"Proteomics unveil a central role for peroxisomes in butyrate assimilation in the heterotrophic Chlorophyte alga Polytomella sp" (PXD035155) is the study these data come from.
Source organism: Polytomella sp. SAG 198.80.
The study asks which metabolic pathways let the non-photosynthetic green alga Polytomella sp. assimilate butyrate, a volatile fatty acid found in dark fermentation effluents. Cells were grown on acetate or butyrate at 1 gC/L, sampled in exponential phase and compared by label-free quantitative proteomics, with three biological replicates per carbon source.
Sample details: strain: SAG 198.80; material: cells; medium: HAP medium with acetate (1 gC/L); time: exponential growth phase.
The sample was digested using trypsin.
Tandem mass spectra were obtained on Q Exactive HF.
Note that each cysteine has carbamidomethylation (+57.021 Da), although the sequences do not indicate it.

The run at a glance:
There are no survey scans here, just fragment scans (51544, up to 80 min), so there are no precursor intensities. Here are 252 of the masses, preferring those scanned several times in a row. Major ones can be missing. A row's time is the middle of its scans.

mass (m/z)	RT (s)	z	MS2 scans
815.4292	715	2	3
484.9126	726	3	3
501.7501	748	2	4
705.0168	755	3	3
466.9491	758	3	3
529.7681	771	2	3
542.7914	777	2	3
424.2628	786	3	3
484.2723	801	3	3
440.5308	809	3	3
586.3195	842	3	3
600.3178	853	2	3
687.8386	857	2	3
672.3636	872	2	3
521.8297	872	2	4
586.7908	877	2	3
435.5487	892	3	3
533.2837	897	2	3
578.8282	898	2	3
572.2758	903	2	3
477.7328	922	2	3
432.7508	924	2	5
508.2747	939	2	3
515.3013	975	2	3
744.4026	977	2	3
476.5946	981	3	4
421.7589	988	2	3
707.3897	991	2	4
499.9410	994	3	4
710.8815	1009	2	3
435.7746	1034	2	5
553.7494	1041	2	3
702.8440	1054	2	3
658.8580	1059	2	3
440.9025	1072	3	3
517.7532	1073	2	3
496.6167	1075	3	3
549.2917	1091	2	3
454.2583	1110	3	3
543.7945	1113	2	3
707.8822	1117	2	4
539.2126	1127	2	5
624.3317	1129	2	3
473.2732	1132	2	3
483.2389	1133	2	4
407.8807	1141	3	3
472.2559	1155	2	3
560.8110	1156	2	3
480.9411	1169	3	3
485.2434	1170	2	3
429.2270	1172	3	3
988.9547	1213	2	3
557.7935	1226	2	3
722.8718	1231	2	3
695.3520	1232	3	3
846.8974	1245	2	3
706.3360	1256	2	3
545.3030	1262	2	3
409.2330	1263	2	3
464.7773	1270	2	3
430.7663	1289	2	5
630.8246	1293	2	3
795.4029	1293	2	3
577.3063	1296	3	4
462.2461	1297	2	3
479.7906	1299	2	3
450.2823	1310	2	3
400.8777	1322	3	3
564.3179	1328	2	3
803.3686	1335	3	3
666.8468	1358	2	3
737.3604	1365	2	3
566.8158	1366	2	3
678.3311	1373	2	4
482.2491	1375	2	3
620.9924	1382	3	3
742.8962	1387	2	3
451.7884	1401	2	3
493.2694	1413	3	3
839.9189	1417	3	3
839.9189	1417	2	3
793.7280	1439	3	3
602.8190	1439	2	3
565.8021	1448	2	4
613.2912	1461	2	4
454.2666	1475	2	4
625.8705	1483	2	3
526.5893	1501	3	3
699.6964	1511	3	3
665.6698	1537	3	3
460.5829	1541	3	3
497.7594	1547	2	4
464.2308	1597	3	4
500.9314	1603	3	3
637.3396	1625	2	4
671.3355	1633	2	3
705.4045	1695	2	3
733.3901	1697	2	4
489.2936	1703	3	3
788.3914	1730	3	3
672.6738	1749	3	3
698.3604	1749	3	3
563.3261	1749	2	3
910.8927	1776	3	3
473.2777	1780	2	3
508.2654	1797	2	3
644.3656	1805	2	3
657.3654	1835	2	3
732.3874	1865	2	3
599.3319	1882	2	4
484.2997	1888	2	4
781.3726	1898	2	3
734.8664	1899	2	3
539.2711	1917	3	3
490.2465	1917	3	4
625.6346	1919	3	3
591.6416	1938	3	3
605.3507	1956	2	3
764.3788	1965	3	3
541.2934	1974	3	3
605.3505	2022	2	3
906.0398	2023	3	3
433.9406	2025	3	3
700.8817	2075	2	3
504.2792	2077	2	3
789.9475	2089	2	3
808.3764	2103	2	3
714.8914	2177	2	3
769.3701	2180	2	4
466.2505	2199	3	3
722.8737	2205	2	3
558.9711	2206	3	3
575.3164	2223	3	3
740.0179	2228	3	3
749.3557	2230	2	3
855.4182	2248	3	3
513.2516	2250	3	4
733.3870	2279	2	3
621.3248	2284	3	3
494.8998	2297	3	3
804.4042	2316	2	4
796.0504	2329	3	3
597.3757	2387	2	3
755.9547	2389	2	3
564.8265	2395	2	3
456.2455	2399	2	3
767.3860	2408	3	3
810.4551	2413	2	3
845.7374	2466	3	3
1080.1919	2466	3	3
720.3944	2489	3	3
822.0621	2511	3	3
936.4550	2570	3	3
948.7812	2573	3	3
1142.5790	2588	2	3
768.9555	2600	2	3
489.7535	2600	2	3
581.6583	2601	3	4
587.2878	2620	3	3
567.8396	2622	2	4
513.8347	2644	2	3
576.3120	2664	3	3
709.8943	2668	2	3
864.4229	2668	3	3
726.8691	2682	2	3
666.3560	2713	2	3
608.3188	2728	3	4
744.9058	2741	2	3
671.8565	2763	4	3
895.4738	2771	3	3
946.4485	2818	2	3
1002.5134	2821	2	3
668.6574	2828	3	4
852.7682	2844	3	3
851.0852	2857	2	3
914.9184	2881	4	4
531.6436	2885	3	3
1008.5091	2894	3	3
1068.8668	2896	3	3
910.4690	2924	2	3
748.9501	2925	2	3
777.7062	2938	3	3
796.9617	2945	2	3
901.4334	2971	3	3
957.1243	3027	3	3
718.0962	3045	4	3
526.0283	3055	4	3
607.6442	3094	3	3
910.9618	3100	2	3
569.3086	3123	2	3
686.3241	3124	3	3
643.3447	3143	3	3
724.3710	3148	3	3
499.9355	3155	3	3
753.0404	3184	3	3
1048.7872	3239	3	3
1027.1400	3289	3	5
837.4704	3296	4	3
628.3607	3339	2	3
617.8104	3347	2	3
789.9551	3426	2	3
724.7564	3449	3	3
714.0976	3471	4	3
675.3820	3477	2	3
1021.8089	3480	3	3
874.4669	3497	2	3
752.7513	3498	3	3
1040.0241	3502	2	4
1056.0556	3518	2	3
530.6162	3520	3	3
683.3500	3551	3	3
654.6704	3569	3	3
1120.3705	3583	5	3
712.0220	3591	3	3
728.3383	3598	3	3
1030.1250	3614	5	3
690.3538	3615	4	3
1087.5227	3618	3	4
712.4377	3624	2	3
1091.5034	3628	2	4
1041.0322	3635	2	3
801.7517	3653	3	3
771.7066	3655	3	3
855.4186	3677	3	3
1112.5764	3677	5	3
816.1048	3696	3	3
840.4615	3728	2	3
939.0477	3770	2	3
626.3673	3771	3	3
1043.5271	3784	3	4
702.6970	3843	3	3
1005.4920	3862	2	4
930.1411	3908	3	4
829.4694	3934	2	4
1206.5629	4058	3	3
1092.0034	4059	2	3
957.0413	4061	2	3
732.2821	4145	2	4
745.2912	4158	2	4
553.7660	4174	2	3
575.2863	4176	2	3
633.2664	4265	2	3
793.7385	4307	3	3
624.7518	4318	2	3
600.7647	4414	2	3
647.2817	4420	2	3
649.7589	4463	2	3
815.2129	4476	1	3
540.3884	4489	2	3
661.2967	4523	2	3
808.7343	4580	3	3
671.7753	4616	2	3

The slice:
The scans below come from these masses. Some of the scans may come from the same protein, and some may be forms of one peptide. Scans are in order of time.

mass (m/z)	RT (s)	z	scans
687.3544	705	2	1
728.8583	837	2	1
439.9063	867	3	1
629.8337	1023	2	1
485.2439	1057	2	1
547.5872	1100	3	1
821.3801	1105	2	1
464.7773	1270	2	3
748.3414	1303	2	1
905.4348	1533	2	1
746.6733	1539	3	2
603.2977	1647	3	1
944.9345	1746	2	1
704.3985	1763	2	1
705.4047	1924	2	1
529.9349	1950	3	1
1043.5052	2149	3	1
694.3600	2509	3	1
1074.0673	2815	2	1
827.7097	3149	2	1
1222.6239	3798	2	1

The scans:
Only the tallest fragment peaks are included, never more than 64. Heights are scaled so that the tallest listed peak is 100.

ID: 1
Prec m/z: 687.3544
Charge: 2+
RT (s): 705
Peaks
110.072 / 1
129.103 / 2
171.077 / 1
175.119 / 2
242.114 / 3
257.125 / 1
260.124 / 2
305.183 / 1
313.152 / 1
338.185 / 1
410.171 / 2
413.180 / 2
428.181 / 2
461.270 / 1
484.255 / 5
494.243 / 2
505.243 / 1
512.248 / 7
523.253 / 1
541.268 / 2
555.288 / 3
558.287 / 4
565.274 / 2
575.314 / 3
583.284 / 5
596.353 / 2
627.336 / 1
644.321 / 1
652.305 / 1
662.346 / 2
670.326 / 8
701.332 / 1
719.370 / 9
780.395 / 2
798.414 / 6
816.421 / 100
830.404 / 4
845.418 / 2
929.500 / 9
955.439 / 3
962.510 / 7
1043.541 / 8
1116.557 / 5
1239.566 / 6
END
Marked peaks: y3 +ASK = 305.18 | y5 +GV = 461.27 | y7 +GG = 575.31 | y8 +S = 662.35 | y9 +G = 719.37 | y10 +P = 816.42 | y11 +L = 929.50 | y12 +N = 1043.54 | b3 +STA = 260.12 | b6 +ANL = 558.29 | y1-H2O = 129.10 | y10-H2O = 798.41 | b2-H2O = 171.08 | b3-H2O = 242.11 | b4-H2O = 313.15 | b5-NH3 = 428.18 | b6-NH3 = 541.27 | internal-AAN = 257.13 | internal-PGSGGG = 413.18
Assignment: STAANLPGSGGGVASK (prob. 0.99)
From: Anaphase-promoting complex subunit 4 WD40 domain-containing protein (PPAR00522_LOCUS13987, A0A7S0V747, Polytomella parva)

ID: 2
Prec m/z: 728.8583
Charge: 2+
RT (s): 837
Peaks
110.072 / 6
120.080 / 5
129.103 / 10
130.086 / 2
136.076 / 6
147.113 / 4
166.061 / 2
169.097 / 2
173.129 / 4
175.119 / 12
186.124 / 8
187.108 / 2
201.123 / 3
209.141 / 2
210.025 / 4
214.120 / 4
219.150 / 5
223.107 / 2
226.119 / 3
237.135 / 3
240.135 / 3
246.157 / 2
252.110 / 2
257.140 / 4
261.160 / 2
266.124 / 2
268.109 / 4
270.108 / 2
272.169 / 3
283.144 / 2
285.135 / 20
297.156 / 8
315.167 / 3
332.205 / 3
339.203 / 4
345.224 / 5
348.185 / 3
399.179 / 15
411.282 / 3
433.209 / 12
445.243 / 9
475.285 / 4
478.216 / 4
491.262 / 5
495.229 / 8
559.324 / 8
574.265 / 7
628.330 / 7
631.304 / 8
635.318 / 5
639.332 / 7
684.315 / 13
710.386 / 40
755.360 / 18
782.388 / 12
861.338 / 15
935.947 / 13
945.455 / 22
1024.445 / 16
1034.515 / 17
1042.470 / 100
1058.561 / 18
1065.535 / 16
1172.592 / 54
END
Marked peaks: y1 +K = 147.11 | y4 +GTW = 491.26 | y5 +H = 628.33 | y7 +GP = 782.39 | y8 +Y = 945.46 | y9 +I = 1058.56 | y10 +N = 1172.59 | b2 +FH = 285.14 | b3 +N = 399.18 | y1-H2O = 129.10 | y1-NH3 = 130.09 | b4-NH3 = 495.23 | a2 = 257.14 | immonium H = 110.07 | immonium F = 120.08 | immonium Y = 136.08
Assignment: FHNIYGPHGTWK (prob. 0.99)
From: NAD-dependent epimerase/dehydratase domain-containing protein (PPAR00522_LOCUS17424, A0A7S0VEM3, Polytomella parva)

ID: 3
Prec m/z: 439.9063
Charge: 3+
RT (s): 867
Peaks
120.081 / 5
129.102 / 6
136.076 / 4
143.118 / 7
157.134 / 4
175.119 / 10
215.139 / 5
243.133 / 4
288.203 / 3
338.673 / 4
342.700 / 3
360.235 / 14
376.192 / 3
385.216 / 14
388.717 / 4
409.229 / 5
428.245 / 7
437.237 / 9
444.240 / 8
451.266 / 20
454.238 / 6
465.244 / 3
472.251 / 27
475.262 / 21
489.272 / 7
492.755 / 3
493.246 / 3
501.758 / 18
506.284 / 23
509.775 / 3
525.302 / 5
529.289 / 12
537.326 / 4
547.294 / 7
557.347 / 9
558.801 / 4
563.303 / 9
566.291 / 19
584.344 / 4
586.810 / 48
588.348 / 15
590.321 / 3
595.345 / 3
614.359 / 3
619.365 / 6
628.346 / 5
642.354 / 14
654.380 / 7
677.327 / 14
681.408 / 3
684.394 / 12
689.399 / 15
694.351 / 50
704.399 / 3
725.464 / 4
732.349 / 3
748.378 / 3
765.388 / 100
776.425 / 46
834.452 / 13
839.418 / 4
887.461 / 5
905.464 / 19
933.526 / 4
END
Marked peaks: y1 +R = 175.12 | y3 +GK = 360.24 | y4 +D = 475.26 | y5 +I = 588.35 | y6 +T = 689.40 | y7 +S = 776.43 | y7++ = 388.72 | y8 +E = 905.46 | y9++ +L = 509.78 | y8-H2O = 887.46 | y8-H2O++ = 444.24
Assignment: EAVLESTIDGKR (prob. 0.99)
From: Anaphase-promoting complex subunit 4 WD40 domain-containing protein (PPAR00522_LOCUS13987, A0A7S0V747, Polytomella parva)

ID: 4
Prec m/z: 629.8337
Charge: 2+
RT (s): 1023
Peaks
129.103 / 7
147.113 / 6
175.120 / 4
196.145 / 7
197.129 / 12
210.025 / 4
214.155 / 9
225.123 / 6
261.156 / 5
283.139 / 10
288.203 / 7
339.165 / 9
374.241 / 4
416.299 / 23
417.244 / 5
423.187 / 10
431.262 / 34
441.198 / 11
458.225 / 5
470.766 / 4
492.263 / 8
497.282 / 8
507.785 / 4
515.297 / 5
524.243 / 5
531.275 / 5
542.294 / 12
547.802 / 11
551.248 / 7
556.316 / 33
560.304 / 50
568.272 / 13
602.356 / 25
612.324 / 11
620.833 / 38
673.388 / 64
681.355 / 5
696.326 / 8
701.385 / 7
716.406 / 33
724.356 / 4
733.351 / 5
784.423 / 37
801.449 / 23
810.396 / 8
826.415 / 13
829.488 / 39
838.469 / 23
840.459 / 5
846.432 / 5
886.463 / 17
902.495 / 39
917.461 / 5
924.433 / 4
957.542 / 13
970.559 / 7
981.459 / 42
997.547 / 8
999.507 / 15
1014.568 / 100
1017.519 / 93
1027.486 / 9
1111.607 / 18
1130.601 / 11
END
Marked peaks: y1 +K = 147.11 | y4 +GGL = 374.24 | y5 +G = 431.26 | y6 +E = 560.30 | y7 +I = 673.39 | y8 +Q = 801.45 | y9 +T = 902.50 | y10 +D = 1017.52 | y11 +L = 1130.60 | b4 = 458.23 | y1-H2O = 129.10 | y6-H2O = 542.29 | y8-NH3 = 784.42 | y10-H2O = 999.51 | b2-NH3 = 225.12 | b3-H2O = 339.17 | b4-NH3 = 441.20 | b5-H2O = 568.27 | b6-H2O = 681.36 | b7-H2O = 810.40 | b10-H2O = 981.46 | a2 = 214.16 | precursor-H2O++ = 620.83
Assignment: QLDTQIEGGGLK (prob. 0.99)
From: NAD-dependent epimerase/dehydratase domain-containing protein (PPAR00522_LOCUS17424, A0A7S0VEM3, Polytomella parva)

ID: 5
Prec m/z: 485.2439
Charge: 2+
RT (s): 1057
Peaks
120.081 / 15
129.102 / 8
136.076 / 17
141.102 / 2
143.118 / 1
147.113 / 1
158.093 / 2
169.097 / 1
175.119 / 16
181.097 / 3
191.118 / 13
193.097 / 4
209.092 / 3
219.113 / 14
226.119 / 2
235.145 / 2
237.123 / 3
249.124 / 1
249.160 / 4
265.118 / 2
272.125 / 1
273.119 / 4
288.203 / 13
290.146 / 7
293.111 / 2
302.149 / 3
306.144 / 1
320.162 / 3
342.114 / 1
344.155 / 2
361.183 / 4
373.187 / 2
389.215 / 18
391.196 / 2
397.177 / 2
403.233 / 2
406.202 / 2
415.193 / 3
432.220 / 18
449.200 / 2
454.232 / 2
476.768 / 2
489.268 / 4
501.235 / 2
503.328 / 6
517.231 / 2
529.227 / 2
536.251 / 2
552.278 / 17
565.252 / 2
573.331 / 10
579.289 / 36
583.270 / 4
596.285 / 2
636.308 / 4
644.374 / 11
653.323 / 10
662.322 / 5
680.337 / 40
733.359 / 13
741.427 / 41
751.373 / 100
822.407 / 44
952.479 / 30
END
Marked peaks: y1 +R = 175.12 | y3 +AD = 361.18 | y4 +A = 432.22 | y5 +F = 579.29 | y7 +AT = 751.37 | y8 +A = 822.41 | b2 +FA = 219.11 | b3 +A = 290.15 | b4 +T = 391.20 | b7 +FAA = 680.34 | y1-NH3 = 158.09 | y2-NH3 = 273.12 | y3-NH3 = 344.16 | y4-NH3 = 415.19 | y7-H2O = 733.36 | b4-H2O = 373.19 | a2 = 191.12 | internal-TF = 249.12 | internal-ATF-H2O = 302.15 | internal-ATF = 320.16 | immonium F = 120.08
Assignment: FAATFAADR (prob. 0.99)
From: PCI domain-containing protein (PPAR00522_LOCUS6434, A0A7S0UV71, Polytomella parva)

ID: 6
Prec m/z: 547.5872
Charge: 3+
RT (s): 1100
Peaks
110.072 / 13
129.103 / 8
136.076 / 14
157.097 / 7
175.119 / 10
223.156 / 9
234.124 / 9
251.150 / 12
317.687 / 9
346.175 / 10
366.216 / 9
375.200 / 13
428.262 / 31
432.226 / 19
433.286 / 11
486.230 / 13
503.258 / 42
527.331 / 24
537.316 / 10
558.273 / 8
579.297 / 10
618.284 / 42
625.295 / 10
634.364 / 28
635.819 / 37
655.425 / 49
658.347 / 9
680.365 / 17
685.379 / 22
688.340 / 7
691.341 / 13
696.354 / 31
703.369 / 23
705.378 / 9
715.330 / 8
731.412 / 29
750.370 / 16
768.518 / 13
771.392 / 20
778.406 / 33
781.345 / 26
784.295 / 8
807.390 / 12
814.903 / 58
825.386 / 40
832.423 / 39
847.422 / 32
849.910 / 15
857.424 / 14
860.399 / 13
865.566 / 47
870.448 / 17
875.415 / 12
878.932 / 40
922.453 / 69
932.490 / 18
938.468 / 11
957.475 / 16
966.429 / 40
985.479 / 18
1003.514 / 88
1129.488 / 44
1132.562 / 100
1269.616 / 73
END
Marked peaks: y1 +R = 175.12 | y4 +QAE = 503.26 | y5 +D = 618.28 | y6 +Y = 781.35 | y8 +GQ = 966.43 | y9 +Y = 1129.49 | b3 +NFL = 375.20 | b7 = 860.40 | y4-NH3 = 486.23 | b6-NH3 = 715.33 | a2 = 234.12 | immonium H = 110.07 | immonium Y = 136.08
Assignment: NFLHYGQYDQAER (prob. 0.99)
From: PCI domain-containing protein (PPAR00522_LOCUS6434, A0A7S0UV71, Polytomella parva)

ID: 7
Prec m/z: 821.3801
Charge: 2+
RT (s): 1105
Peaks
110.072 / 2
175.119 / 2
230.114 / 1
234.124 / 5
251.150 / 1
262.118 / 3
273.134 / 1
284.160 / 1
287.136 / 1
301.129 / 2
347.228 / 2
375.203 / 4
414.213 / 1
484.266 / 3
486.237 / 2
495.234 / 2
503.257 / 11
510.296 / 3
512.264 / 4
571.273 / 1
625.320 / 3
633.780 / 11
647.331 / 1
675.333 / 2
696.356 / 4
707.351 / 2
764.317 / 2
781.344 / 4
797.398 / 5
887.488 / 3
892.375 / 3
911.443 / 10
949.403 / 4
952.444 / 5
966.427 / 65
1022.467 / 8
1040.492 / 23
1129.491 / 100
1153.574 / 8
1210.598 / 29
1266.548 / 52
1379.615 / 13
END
Marked peaks: y1 +R = 175.12 | y4 +QAE = 503.26 | y6 +YD = 781.34 | y8 +GQ = 966.43 | y9 +Y = 1129.49 | b2 +NF = 262.12 | b3 +L = 375.20 | b4 +H = 512.26 | b5 +Y = 675.33 | b10 = 1266.55 | b10++ = 633.78 | y2-NH3 = 287.14 | y4-NH3 = 486.24 | y6-NH3 = 764.32 | y7-NH3 = 892.38 | y8-NH3 = 949.40 | b4-NH3 = 495.23 | a2 = 234.12 | a4 = 484.27 | a5 = 647.33 | internal-LH = 251.15 | internal-HY-CO = 273.13 | internal-HY = 301.13 | internal-LHY = 414.21 | immonium H = 110.07
Assignment: NFLHYGQYDQAER via the M+1 peak (prob. 0.99)
From: PCI domain-containing protein (PPAR00522_LOCUS6434, A0A7S0UV71, Polytomella parva)

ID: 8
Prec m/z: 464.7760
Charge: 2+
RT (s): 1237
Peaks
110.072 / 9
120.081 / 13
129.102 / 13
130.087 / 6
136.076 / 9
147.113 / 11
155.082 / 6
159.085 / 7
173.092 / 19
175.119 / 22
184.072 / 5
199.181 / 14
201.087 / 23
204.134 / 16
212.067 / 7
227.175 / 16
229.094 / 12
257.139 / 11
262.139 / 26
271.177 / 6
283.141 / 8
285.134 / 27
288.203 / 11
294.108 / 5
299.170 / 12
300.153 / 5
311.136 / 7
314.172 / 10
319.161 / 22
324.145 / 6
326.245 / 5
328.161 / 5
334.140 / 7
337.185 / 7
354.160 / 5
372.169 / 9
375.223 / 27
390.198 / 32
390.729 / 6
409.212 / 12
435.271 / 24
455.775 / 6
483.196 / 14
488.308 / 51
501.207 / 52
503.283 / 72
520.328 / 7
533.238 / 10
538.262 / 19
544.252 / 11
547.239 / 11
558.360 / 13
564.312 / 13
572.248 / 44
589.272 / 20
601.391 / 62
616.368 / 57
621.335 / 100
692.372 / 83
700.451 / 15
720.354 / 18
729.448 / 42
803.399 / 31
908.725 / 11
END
Marked peaks: y1 +K = 147.11 | y2 +D = 262.14 | y3 +I = 375.22 | y4 +L = 488.31 | y5 +L = 601.39 | b2 +NN = 229.09 | b3 +V = 328.16 | y1-H2O = 129.10 | y1-NH3 = 130.09 | b2-NH3 = 212.07 | b3-NH3 = 311.14 | precursor-H2O++ = 455.78
Assignment: NNVLLIDK (prob. 0.99)
From: PCI domain-containing protein (PPAR00522_LOCUS6434, A0A7S0UV71, Polytomella parva)
Likely co-fragmented peptide: AELLLADGK/2 at m/z 465.27, with b2 = 201.09 | y2 = 204.13 | b3 = 314.17 | y3 = 319.16 | y4 = 390.20 | y5 = 503.28 | y6 = 616.37 | y7 = 729.45

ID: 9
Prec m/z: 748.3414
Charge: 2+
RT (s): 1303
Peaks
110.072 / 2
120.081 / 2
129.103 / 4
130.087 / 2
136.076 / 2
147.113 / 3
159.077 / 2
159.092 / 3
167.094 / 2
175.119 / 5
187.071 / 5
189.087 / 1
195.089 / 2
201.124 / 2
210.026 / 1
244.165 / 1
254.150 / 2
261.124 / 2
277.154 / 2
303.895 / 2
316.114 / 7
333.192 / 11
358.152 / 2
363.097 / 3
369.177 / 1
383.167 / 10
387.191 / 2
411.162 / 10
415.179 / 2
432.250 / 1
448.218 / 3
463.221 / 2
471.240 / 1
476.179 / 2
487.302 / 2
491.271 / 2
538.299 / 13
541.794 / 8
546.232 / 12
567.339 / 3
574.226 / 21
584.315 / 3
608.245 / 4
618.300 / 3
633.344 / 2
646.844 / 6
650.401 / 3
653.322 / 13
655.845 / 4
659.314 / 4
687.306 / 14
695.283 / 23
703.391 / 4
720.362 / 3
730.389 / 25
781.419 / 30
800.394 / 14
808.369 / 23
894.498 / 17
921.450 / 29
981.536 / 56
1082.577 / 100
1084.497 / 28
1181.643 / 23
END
Marked peaks: y1 +K = 147.11 | y2 +W = 333.19 | y3 +D = 448.22 | y4 +C = 608.25 | y5 +S = 695.28 | y6 +I = 808.37 | y7 +I = 921.45 | b4 = 411.16 | b5 +Y = 574.23 | b6 +I = 687.31 | b7 +I = 800.39 | y1-H2O = 129.10 | y1-NH3 = 130.09 | a2 = 189.09 | a4 = 383.17 | a5 = 546.23 | a6 = 659.31 | internal-GHY = 358.15 | internal-SCD = 363.10 | internal-ISCD = 476.18 | immonium H = 110.07 | immonium Y = 136.08 | immonium W = 159.09
Assignment: SEGHYIISCDWK via the M+1 peak (prob. 0.99)
From: NAD-dependent epimerase/dehydratase domain-containing protein (PPAR00522_LOCUS17424, A0A7S0VEM3, Polytomella parva)

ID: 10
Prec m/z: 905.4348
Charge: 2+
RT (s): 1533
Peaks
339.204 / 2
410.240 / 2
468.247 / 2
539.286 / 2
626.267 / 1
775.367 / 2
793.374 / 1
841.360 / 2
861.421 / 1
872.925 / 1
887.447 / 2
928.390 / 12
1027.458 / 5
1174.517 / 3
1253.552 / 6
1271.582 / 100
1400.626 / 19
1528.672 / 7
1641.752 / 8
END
Marked peaks: y4 = 626.27 | y6 +SQ = 841.36 | y7 +S = 928.39 | y8 +V = 1027.46 | y9 +F = 1174.52 | y10 +P = 1271.58 | y11 +E = 1400.63 | y12 +Q = 1528.67 | y13 +L = 1641.75 | b4 = 410.24 | b5 +E = 539.29 | y10-H2O = 1253.55 | internal-PLQ = 339.20 | internal-PLQE = 468.25
Assignment: APLQEPFVSSQQYCR (prob. 0.99)
From: PCI domain-containing protein (PPAR00522_LOCUS6434, A0A7S0UV71, Polytomella parva)

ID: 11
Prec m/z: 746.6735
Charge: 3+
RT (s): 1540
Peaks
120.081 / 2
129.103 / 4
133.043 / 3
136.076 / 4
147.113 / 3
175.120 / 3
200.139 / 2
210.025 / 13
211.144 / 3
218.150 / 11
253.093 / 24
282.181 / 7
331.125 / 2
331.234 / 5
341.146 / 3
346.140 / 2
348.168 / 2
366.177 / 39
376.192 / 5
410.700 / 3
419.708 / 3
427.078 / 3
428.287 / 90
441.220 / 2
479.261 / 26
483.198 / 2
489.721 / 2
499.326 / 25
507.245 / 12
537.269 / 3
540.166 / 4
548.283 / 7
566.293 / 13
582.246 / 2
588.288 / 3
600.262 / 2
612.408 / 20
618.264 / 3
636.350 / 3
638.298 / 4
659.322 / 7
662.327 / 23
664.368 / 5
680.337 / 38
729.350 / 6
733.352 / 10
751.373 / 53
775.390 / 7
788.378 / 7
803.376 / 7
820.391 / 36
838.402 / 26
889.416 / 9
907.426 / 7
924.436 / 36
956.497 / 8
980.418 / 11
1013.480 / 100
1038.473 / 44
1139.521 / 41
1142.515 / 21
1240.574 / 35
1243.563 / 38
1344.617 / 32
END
Marked peaks: y1 +R = 175.12 | y3 +HE = 441.22 | y4 +F = 588.29 | y5 +A = 659.32 | y6 +E = 788.38 | y8 +PQ = 1013.48 | y8++ = 507.25 | y9 +E = 1142.52 | y10 +T = 1243.56 | y11 +T = 1344.62 | y12++ +L = 729.35 | b7 = 618.26 | b7-H2O = 600.26 | internal-GSAD = 331.13 | immonium F = 120.08 | immonium Y = 136.08
Assignment: TSGSADVYLTTEPQEAFHER (prob. 0.99)
From: PCI domain-containing protein (PPAR00522_LOCUS6434, A0A7S0UV71, Polytomella parva)

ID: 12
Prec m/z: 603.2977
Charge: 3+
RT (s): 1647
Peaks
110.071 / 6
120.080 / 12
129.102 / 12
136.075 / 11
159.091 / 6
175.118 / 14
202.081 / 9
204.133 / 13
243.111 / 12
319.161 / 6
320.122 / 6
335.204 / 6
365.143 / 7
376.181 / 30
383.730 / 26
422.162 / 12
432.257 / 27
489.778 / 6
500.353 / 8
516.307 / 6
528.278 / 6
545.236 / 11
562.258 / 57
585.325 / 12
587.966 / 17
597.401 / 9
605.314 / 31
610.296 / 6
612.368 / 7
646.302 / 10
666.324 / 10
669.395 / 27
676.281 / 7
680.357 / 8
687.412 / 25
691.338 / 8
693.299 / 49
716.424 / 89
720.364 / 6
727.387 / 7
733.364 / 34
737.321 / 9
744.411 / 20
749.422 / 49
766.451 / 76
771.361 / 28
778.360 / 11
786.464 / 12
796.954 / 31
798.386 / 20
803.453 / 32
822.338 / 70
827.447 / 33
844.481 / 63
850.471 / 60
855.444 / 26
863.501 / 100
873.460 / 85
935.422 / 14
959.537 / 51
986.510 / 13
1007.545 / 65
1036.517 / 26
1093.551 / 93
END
Marked peaks: y2 +GK = 204.13 | y3 +D = 319.16 | y4 +G = 376.18 | y5 +W = 562.26 | y6 +M = 693.30 | y7 +E = 822.34 | y8 +L = 935.42 | b7 = 744.41 | b8 +E = 873.46 | y1-H2O = 129.10 | y5-NH3 = 545.24 | y6-NH3 = 676.28 | b6-H2O = 612.37 | b7-NH3 = 727.39 | b8-H2O = 855.44 | a7 = 716.42 | immonium W = 159.09
Assignment: KVLTSTNELEMWGDGK (prob. 0.99)
From: NAD-dependent epimerase/dehydratase domain-containing protein (PPAR00522_LOCUS17424, A0A7S0VEM3, Polytomella parva)

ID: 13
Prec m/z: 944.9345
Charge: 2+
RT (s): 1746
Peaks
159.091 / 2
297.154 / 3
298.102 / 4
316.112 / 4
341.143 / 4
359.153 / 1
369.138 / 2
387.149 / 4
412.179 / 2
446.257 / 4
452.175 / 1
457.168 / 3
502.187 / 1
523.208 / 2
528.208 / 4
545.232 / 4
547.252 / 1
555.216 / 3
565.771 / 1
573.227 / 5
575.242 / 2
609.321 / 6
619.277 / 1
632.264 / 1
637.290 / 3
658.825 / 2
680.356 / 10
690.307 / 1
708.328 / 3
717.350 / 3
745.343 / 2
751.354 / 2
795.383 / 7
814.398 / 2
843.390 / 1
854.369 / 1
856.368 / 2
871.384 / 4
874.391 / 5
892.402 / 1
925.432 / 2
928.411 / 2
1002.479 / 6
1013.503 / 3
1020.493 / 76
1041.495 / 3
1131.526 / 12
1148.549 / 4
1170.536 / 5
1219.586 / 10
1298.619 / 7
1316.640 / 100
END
Marked peaks: y4 = 446.26 | y5 +Y = 609.32 | y6 +A = 680.36 | y7 +D = 795.38 | y9 +PQ = 1020.49 | y10 +Q = 1148.55 | y11 +A = 1219.59 | y12 +P = 1316.64 | y12++ = 658.83 | b3 +EAD = 316.11 | b4 +A = 387.15 | b5 +W = 573.23 | y9-H2O = 1002.48 | y10-NH3 = 1131.53 | y10-H2O++ = 565.77 | y12-H2O = 1298.62 | b3-H2O = 298.10 | b4-H2O = 369.14 | b5-H2O = 555.22 | a4 = 359.15 | a5 = 545.23 | internal-PAQ = 297.15 | internal-PQD = 341.14 | internal-PQDA = 412.18 | internal-PQDAY = 575.24 | internal-PQDAYG = 632.26 | internal-PAQPQD = 637.29 | immonium W = 159.09
Assignment: EADAWPAQPQDAYGLEK (prob. 0.99)
From: NAD-dependent epimerase/dehydratase domain-containing protein (PPAR00522_LOCUS17424, A0A7S0VEM3, Polytomella parva)

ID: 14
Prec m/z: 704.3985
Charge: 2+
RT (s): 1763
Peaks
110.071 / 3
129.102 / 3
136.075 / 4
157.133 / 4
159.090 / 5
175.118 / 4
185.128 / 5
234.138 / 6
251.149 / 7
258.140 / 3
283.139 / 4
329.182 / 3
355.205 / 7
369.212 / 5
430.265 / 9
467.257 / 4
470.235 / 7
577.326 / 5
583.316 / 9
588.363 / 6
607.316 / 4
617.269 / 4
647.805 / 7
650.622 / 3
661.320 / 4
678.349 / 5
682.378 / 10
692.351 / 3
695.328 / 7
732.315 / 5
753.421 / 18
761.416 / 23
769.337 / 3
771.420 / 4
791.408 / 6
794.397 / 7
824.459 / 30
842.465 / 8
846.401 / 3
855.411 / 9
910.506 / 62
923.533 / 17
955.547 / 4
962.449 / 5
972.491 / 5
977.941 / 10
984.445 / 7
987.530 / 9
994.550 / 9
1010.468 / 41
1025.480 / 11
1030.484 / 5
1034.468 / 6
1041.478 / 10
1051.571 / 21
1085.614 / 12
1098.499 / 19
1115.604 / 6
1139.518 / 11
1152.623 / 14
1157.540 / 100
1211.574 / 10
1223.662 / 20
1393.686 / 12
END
Marked peaks: y3 +HAK = 355.21 | y4 +D = 470.24 | y5 +I = 583.32 | y6 +V = 682.38 | y7 +A = 753.42 | y8 +A = 824.46 | y9 +V = 923.53 | y10 +A = 994.55 | y11 +G = 1051.57 | y12 +T = 1152.62 | y13 +A = 1223.66 | b2 +AI = 185.13 | y1-H2O = 129.10 | b6-H2O = 467.26 | a2 = 157.13 | internal-TGAV = 329.18 | immonium H = 110.07
Assignment: AIATGAVAAVIDHAK (prob. 0.99)
From: PCI domain-containing protein (PPAR00522_LOCUS6434, A0A7S0UV71, Polytomella parva)

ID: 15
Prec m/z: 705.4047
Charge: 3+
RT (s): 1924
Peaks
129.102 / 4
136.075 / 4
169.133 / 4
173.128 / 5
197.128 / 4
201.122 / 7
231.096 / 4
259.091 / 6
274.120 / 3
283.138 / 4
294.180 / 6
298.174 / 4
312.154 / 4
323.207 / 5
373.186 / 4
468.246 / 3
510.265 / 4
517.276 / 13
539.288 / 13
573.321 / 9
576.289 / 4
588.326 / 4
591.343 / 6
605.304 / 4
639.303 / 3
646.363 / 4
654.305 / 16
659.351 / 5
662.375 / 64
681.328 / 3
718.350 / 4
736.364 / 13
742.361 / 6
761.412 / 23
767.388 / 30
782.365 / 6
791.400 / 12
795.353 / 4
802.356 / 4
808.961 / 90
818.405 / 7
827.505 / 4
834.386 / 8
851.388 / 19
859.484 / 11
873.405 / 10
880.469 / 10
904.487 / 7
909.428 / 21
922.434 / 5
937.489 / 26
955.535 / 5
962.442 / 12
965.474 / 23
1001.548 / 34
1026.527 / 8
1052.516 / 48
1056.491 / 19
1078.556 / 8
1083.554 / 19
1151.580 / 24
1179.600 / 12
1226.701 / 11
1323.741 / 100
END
Marked peaks: y5 = 605.30 | y7 +SV = 791.40 | y8 +L = 904.49 | y9 +P = 1001.55 | y11 +PK = 1226.70 | y12 +P = 1323.74 | y12++ = 662.38 | y15++ +PPV = 808.96 | y16++ +T = 859.48 | b2 +TV = 201.12 | b3 +P = 298.17 | y1-H2O = 129.10 | a2 = 173.13 | internal-VP-CO = 169.13 | internal-VP = 197.13 | internal-EE-CO = 231.10 | internal-EE = 259.09 | internal-PPV = 294.18 | internal-PPK = 323.21 | internal-PVTPPV = 591.34
Assignment: TVPVTPPVPPKPLSVEESLK (prob. 0.99)
From: PCI domain-containing protein (PPAR00522_LOCUS6434, A0A7S0UV71, Polytomella parva)

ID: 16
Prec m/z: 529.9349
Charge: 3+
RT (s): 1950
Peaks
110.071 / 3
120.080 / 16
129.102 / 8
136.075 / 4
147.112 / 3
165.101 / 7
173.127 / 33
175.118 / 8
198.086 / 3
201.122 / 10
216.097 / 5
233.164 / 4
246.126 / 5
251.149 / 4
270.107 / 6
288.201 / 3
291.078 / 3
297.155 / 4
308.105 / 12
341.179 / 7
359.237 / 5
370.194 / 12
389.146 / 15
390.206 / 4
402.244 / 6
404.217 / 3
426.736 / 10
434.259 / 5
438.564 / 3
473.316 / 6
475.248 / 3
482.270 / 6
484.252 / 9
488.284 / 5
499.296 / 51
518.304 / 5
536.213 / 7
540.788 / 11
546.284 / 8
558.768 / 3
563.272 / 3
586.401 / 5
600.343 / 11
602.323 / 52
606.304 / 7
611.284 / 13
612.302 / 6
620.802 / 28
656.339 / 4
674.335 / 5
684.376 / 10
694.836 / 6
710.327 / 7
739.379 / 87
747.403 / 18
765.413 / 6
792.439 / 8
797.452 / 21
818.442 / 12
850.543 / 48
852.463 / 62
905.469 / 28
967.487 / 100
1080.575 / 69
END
Marked peaks: y1 +R = 175.12 | y2 +I = 288.20 | y3 +A = 359.24 | y4 +E = 488.28 | y5 +N = 602.32 | y6 +H = 739.38 | y6++ = 370.19 | y7 +L = 852.46 | y7++ = 426.74 | y8 +D = 967.49 | y8++ = 484.25 | y9 +L = 1080.58 | y9++ = 540.79 | y10++ +C = 620.80 | b2 +TV = 201.12 | y8-H2O++ = 475.25 | a2 = 173.13 | internal-LH = 251.15 | internal-FC = 308.11 | internal-CLD = 389.15 | internal-FCLD = 536.21 | immonium H = 110.07 | immonium F = 120.08
Assignment: TVFCLDLHNEAIR (prob. 0.99)
From: PCI domain-containing protein (PPAR00522_LOCUS6434, A0A7S0UV71, Polytomella parva)

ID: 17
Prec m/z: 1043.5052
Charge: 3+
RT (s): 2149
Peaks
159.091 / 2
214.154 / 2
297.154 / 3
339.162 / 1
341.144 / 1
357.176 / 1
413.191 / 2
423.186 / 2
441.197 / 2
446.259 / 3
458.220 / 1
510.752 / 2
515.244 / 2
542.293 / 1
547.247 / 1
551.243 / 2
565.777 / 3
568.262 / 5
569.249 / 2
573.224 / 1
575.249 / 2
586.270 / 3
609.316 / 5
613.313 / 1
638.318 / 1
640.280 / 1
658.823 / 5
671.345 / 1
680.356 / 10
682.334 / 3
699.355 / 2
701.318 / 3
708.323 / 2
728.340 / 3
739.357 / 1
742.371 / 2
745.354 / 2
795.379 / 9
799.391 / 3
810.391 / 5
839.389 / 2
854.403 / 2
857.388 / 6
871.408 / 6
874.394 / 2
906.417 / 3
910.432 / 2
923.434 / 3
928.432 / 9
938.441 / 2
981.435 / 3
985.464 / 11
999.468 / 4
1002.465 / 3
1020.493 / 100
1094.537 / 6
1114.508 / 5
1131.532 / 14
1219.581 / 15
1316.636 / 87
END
Compared with scan 13, the neutral mass is about 1239.64 Da heavier. Recurring here: that scan's y4, y5, y6, y7, y9, y11, y12 and y12++.
Marked peaks: y4 = 446.26 | y5 +Y = 609.32 | y6 +A = 680.36 | y7 +D = 795.38 | y8 +Q = 923.43 | y9 +P = 1020.49 | y9++ = 510.75 | y11 +AQ = 1219.58 | y12 +P = 1316.64 | y12++ = 658.82 | b3 +QLD = 357.18 | b4 +T = 458.22 | b5 +Q = 586.27 | b6 +I = 699.36 | b10 = 999.47 | y8-NH3 = 906.42 | y9-H2O = 1002.47 | y10-NH3 = 1131.53 | y10-H2O++ = 565.78 | y16-H2O++ = 871.41 | b3-H2O = 339.16 | b4-NH3 = 441.20 | b5-H2O = 568.26 | b5-NH3 = 569.25 | b6-NH3 = 682.33 | b7-H2O = 810.39 | b10-H2O = 981.44 | b11-H2O = 1094.54 | a2 = 214.15 | internal-PAQ = 297.15 | internal-PQD = 341.14 | immonium W = 159.09
Assignment: QLDTQIEGGGLKEADAWPAQPQDAYGLEK (prob. 0.90)
From: NAD-dependent epimerase/dehydratase domain-containing protein (PPAR00522_LOCUS17424, A0A7S0VEM3, Polytomella parva)

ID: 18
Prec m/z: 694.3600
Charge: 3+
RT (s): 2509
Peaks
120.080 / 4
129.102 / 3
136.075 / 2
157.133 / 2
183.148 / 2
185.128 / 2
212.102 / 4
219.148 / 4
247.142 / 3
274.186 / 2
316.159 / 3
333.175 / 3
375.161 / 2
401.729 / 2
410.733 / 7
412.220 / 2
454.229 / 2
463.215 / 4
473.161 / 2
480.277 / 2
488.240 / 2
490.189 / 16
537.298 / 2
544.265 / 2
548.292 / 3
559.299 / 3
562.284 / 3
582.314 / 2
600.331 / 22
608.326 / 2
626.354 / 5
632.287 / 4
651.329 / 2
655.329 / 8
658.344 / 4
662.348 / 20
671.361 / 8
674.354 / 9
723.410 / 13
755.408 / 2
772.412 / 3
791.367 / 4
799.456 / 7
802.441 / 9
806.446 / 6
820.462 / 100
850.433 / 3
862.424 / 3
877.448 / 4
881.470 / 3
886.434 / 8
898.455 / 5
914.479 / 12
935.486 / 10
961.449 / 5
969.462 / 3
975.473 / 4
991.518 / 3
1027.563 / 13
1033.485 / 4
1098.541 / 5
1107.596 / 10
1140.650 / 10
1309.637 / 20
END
Marked peaks: y4 = 412.22 | y6 +TL = 626.35 | y7 +P = 723.41 | y8 +P = 820.46 | y8++ = 410.73 | y9 +D = 935.49 | y10 +Y = 1098.54 | y12 +PN = 1309.64 | y12++ = 655.33 | y18++ = 991.52 | b2 +VF = 247.14 | b5 +SLD = 562.28 | b7 +PI = 772.41 | y1-H2O = 129.10 | y8-H2O = 802.44 | y8-H2O++ = 401.73 | b3-H2O = 316.16 | b5-H2O = 544.27 | a2 = 219.15 | internal-PN = 212.10 | internal-PNY = 375.16 | internal-FSLD = 463.22 | internal-PPTLA = 480.28 | internal-PNYD = 490.19 | internal-PPTLAG = 537.30 | immonium F = 120.08 | immonium Y = 136.08
Assignment: VFSLDPIPNYDPPTLAGHK (prob. 0.99)
From: Anaphase-promoting complex subunit 4 WD40 domain-containing protein (PPAR00522_LOCUS13987, A0A7S0V747, Polytomella parva)
Likely co-fragmented peptide: LAVGM[+15.9949]PFKDVATSDAILLDKAPGIADK/4 at m/z 693.87, with b2 = 185.13 | y3 = 333.18 | y6 = 600.33 | y8 = 799.46 | y10 = 1027.56 | y11 = 1140.65

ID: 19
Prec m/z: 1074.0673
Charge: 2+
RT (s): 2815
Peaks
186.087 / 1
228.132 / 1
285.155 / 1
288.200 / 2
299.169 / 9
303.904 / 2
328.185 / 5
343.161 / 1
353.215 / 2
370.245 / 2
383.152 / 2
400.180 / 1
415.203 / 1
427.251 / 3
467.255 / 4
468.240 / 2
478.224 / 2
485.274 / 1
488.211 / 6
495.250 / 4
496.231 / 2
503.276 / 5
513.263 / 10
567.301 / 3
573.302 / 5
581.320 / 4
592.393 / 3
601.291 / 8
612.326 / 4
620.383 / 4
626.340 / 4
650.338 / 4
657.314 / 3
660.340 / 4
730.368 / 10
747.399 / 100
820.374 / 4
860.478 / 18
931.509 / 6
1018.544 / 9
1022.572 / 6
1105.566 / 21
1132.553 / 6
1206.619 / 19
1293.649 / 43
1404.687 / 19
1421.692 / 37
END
Marked peaks: y4 = 503.28 | y5 +F = 650.34 | y6 +P = 747.40 | y7 +L = 860.48 | y8 +A = 931.51 | y9 +S = 1018.54 | y10 +S = 1105.57 | y11 +T = 1206.62 | y12 +S = 1293.65 | y13 +Q = 1421.69 | b3 +IGQ = 299.17 | b5 +VD = 513.26 | b6 +L = 626.34 | y4-H2O = 485.27 | y6-NH3 = 730.37 | y13-NH3 = 1404.69 | b5-H2O = 495.25 | b5-NH3 = 496.23 | internal-GQ = 186.09 | internal-QV = 228.13 | internal-VDL = 328.19 | internal-GQVD = 400.18 | internal-VDLV = 427.25 | internal-PFEN = 488.21 | internal-PFENL = 601.29
Assignment: IGQVDLVQSTSSALPFENLK via the M+1 peak (prob. 0.99)
From: Anaphase-promoting complex subunit 4 WD40 domain-containing protein (PPAR00522_LOCUS13987, A0A7S0V747, Polytomella parva)

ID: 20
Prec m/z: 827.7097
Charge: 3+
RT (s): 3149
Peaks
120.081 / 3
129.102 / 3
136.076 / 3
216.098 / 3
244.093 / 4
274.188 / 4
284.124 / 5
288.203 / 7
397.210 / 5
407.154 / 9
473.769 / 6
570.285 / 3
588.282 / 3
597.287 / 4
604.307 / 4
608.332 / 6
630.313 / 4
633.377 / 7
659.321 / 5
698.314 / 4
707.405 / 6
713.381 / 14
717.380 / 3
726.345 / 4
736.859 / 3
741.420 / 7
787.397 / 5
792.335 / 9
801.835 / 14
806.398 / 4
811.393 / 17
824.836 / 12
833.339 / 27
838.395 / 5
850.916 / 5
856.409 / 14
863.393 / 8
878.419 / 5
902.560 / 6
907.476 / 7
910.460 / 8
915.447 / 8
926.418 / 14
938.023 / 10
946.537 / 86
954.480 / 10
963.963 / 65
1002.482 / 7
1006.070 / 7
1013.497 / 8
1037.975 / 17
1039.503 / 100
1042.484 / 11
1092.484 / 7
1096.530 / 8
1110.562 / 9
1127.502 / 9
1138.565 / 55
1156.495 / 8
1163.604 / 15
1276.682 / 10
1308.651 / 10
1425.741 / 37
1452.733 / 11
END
Marked peaks: y2 +LR = 288.20 | y11++ = 736.86 | y13++ +EV = 850.92 | y15++ +PE = 963.96 | b2 +NE = 244.09 | b3 +Y = 407.15 | a2 = 216.10 | immonium F = 120.08 | immonium Y = 136.08
Assignment: NEYFPEEVFCHEFHLVDLR via the M+1 peak (prob. 0.60); else something unlisted (prob. 0.40)
From: NAD-dependent epimerase/dehydratase domain-containing protein (PPAR00522_LOCUS17424, A0A7S0VEM3, Polytomella parva), if the peptide is right

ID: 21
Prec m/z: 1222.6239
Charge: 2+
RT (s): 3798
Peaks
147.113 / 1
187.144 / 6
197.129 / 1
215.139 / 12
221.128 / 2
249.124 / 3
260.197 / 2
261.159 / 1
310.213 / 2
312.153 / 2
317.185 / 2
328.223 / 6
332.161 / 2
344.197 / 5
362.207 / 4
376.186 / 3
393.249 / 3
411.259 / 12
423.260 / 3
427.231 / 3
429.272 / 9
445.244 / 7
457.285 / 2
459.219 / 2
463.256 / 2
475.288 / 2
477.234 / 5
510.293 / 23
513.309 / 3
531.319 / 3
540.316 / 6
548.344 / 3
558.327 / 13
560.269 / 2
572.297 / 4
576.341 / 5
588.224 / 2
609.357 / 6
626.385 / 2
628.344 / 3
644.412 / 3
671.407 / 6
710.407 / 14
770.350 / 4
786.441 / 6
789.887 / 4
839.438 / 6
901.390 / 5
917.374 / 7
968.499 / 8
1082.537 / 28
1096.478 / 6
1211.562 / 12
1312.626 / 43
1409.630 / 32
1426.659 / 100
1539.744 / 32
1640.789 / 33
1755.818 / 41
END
Marked peaks: y1 +K = 147.11 | y2 +L = 260.20 | y3 +Y = 423.26 | y4 +S = 510.29 | y5 +V = 609.36 | y6 +T = 710.41 | y7 +E = 839.44 | y8 +E = 968.50 | y9 +N = 1082.54 | y10 +E = 1211.56 | y11 +T = 1312.63 | y12 +N = 1426.66 | y13 +L = 1539.74 | y14 +T = 1640.79 | y15 +D = 1755.82 | b2 +TL = 215.14 | b3 +L = 328.22 | b4 +T = 429.27 | b5 +F = 576.34 | y12-NH3 = 1409.63 | b2-H2O = 197.13 | b3-H2O = 310.21 | b4-H2O = 411.26 | b5-H2O = 558.33 | b6-H2O = 671.41 | b7-H2O = 786.44 | a2 = 187.14 | a5 = 548.34 | internal-TF-CO = 221.13 | internal-TF = 249.12 | internal-FL = 261.16 | internal-LTF-H2O = 344.20 | internal-LTF = 362.21 | internal-FLD = 376.19 | internal-VSYL = 463.26 | internal-LLTF = 475.29 | internal-TFLD = 477.23
Assignment: TLLTFLDTLNTENEETVSYLK (prob. 0.99)
From: PCI domain-containing protein (PPAR00522_LOCUS6434, A0A7S0UV71, Polytomella parva)

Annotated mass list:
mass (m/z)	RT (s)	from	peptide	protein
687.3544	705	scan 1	STAANLPGSGGGVASK	Anaphase-promoting complex subunit 4 WD40 domain-containing protein (A0A7S0V747)
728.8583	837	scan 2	FHNIYGPHGTWK	NAD-dependent epimerase/dehydratase domain-containing protein (A0A7S0VEM3)
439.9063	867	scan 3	EAVLESTIDGKR	Anaphase-promoting complex subunit 4 WD40 domain-containing protein (A0A7S0V747)
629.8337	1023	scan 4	QLDTQIEGGGLK	NAD-dependent epimerase/dehydratase domain-containing protein (A0A7S0VEM3)
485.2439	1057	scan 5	FAATFAADR	PCI domain-containing protein (A0A7S0UV71)
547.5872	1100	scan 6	NFLHYGQYDQAER	PCI domain-containing protein (A0A7S0UV71)
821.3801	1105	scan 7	NFLHYGQYDQAER via the M+1 peak	PCI domain-containing protein (A0A7S0UV71)
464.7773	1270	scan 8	NNVLLIDK	PCI domain-containing protein (A0A7S0UV71)
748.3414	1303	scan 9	SEGHYIISCDWK via the M+1 peak	NAD-dependent epimerase/dehydratase domain-containing protein (A0A7S0VEM3)
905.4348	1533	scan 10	APLQEPFVSSQQYCR	PCI domain-containing protein (A0A7S0UV71)
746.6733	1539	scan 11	TSGSADVYLTTEPQEAFHER	PCI domain-containing protein (A0A7S0UV71)
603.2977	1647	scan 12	KVLTSTNELEMWGDGK	NAD-dependent epimerase/dehydratase domain-containing protein (A0A7S0VEM3)
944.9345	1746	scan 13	EADAWPAQPQDAYGLEK	NAD-dependent epimerase/dehydratase domain-containing protein (A0A7S0VEM3)
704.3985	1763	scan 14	AIATGAVAAVIDHAK	PCI domain-containing protein (A0A7S0UV71)
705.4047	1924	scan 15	TVPVTPPVPPKPLSVEESLK	PCI domain-containing protein (A0A7S0UV71)
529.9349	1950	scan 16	TVFCLDLHNEAIR	PCI domain-containing protein (A0A7S0UV71)
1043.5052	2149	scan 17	QLDTQIEGGGLKEADAWPAQPQDAYGLEK	NAD-dependent epimerase/dehydratase domain-containing protein (A0A7S0VEM3)
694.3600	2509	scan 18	VFSLDPIPNYDPPTLAGHK	Anaphase-promoting complex subunit 4 WD40 domain-containing protein (A0A7S0V747)
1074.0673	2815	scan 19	IGQVDLVQSTSSALPFENLK via the M+1 peak	Anaphase-promoting complex subunit 4 WD40 domain-containing protein (A0A7S0V747)
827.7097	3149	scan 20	NEYFPEEVFCHEFHLVDLR via the M+1 peak (uncertain)	NAD-dependent epimerase/dehydratase domain-containing protein (A0A7S0VEM3), if the peptide is right
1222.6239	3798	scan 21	TLLTFLDTLNTENEETVSYLK	PCI domain-containing protein (A0A7S0UV71)

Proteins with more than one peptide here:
- Scans 1, 3, 18 and 19: 4 peptides of Anaphase-promoting complex subunit 4 WD40 domain-containing protein (PPAR00522_LOCUS13987, A0A7S0V747, Polytomella parva). These scans cover residues 33-52, 166-184, 641-652 and 763-778 of its 881 residues.
- Scans 2, 4, 9, 12, 13 and 17: 6 peptides of NAD-dependent epimerase/dehydratase domain-containing protein (PPAR00522_LOCUS17424, A0A7S0VEM3, Polytomella parva). These scans cover residues 55-66, 158-186, 209-220 and 233-248 of its 391 residues. Scan 20 may belong here too.
- Scans 5, 6, 7, 8, 10, 11, 14, 15, 16 and 21: 9 peptides of PCI domain-containing protein (PPAR00522_LOCUS6434, A0A7S0UV71, Polytomella parva). These scans cover residues 13-40, 69-89, 265-277, 282-296, 486-494, 545-559 and 564-596 of its 633 residues.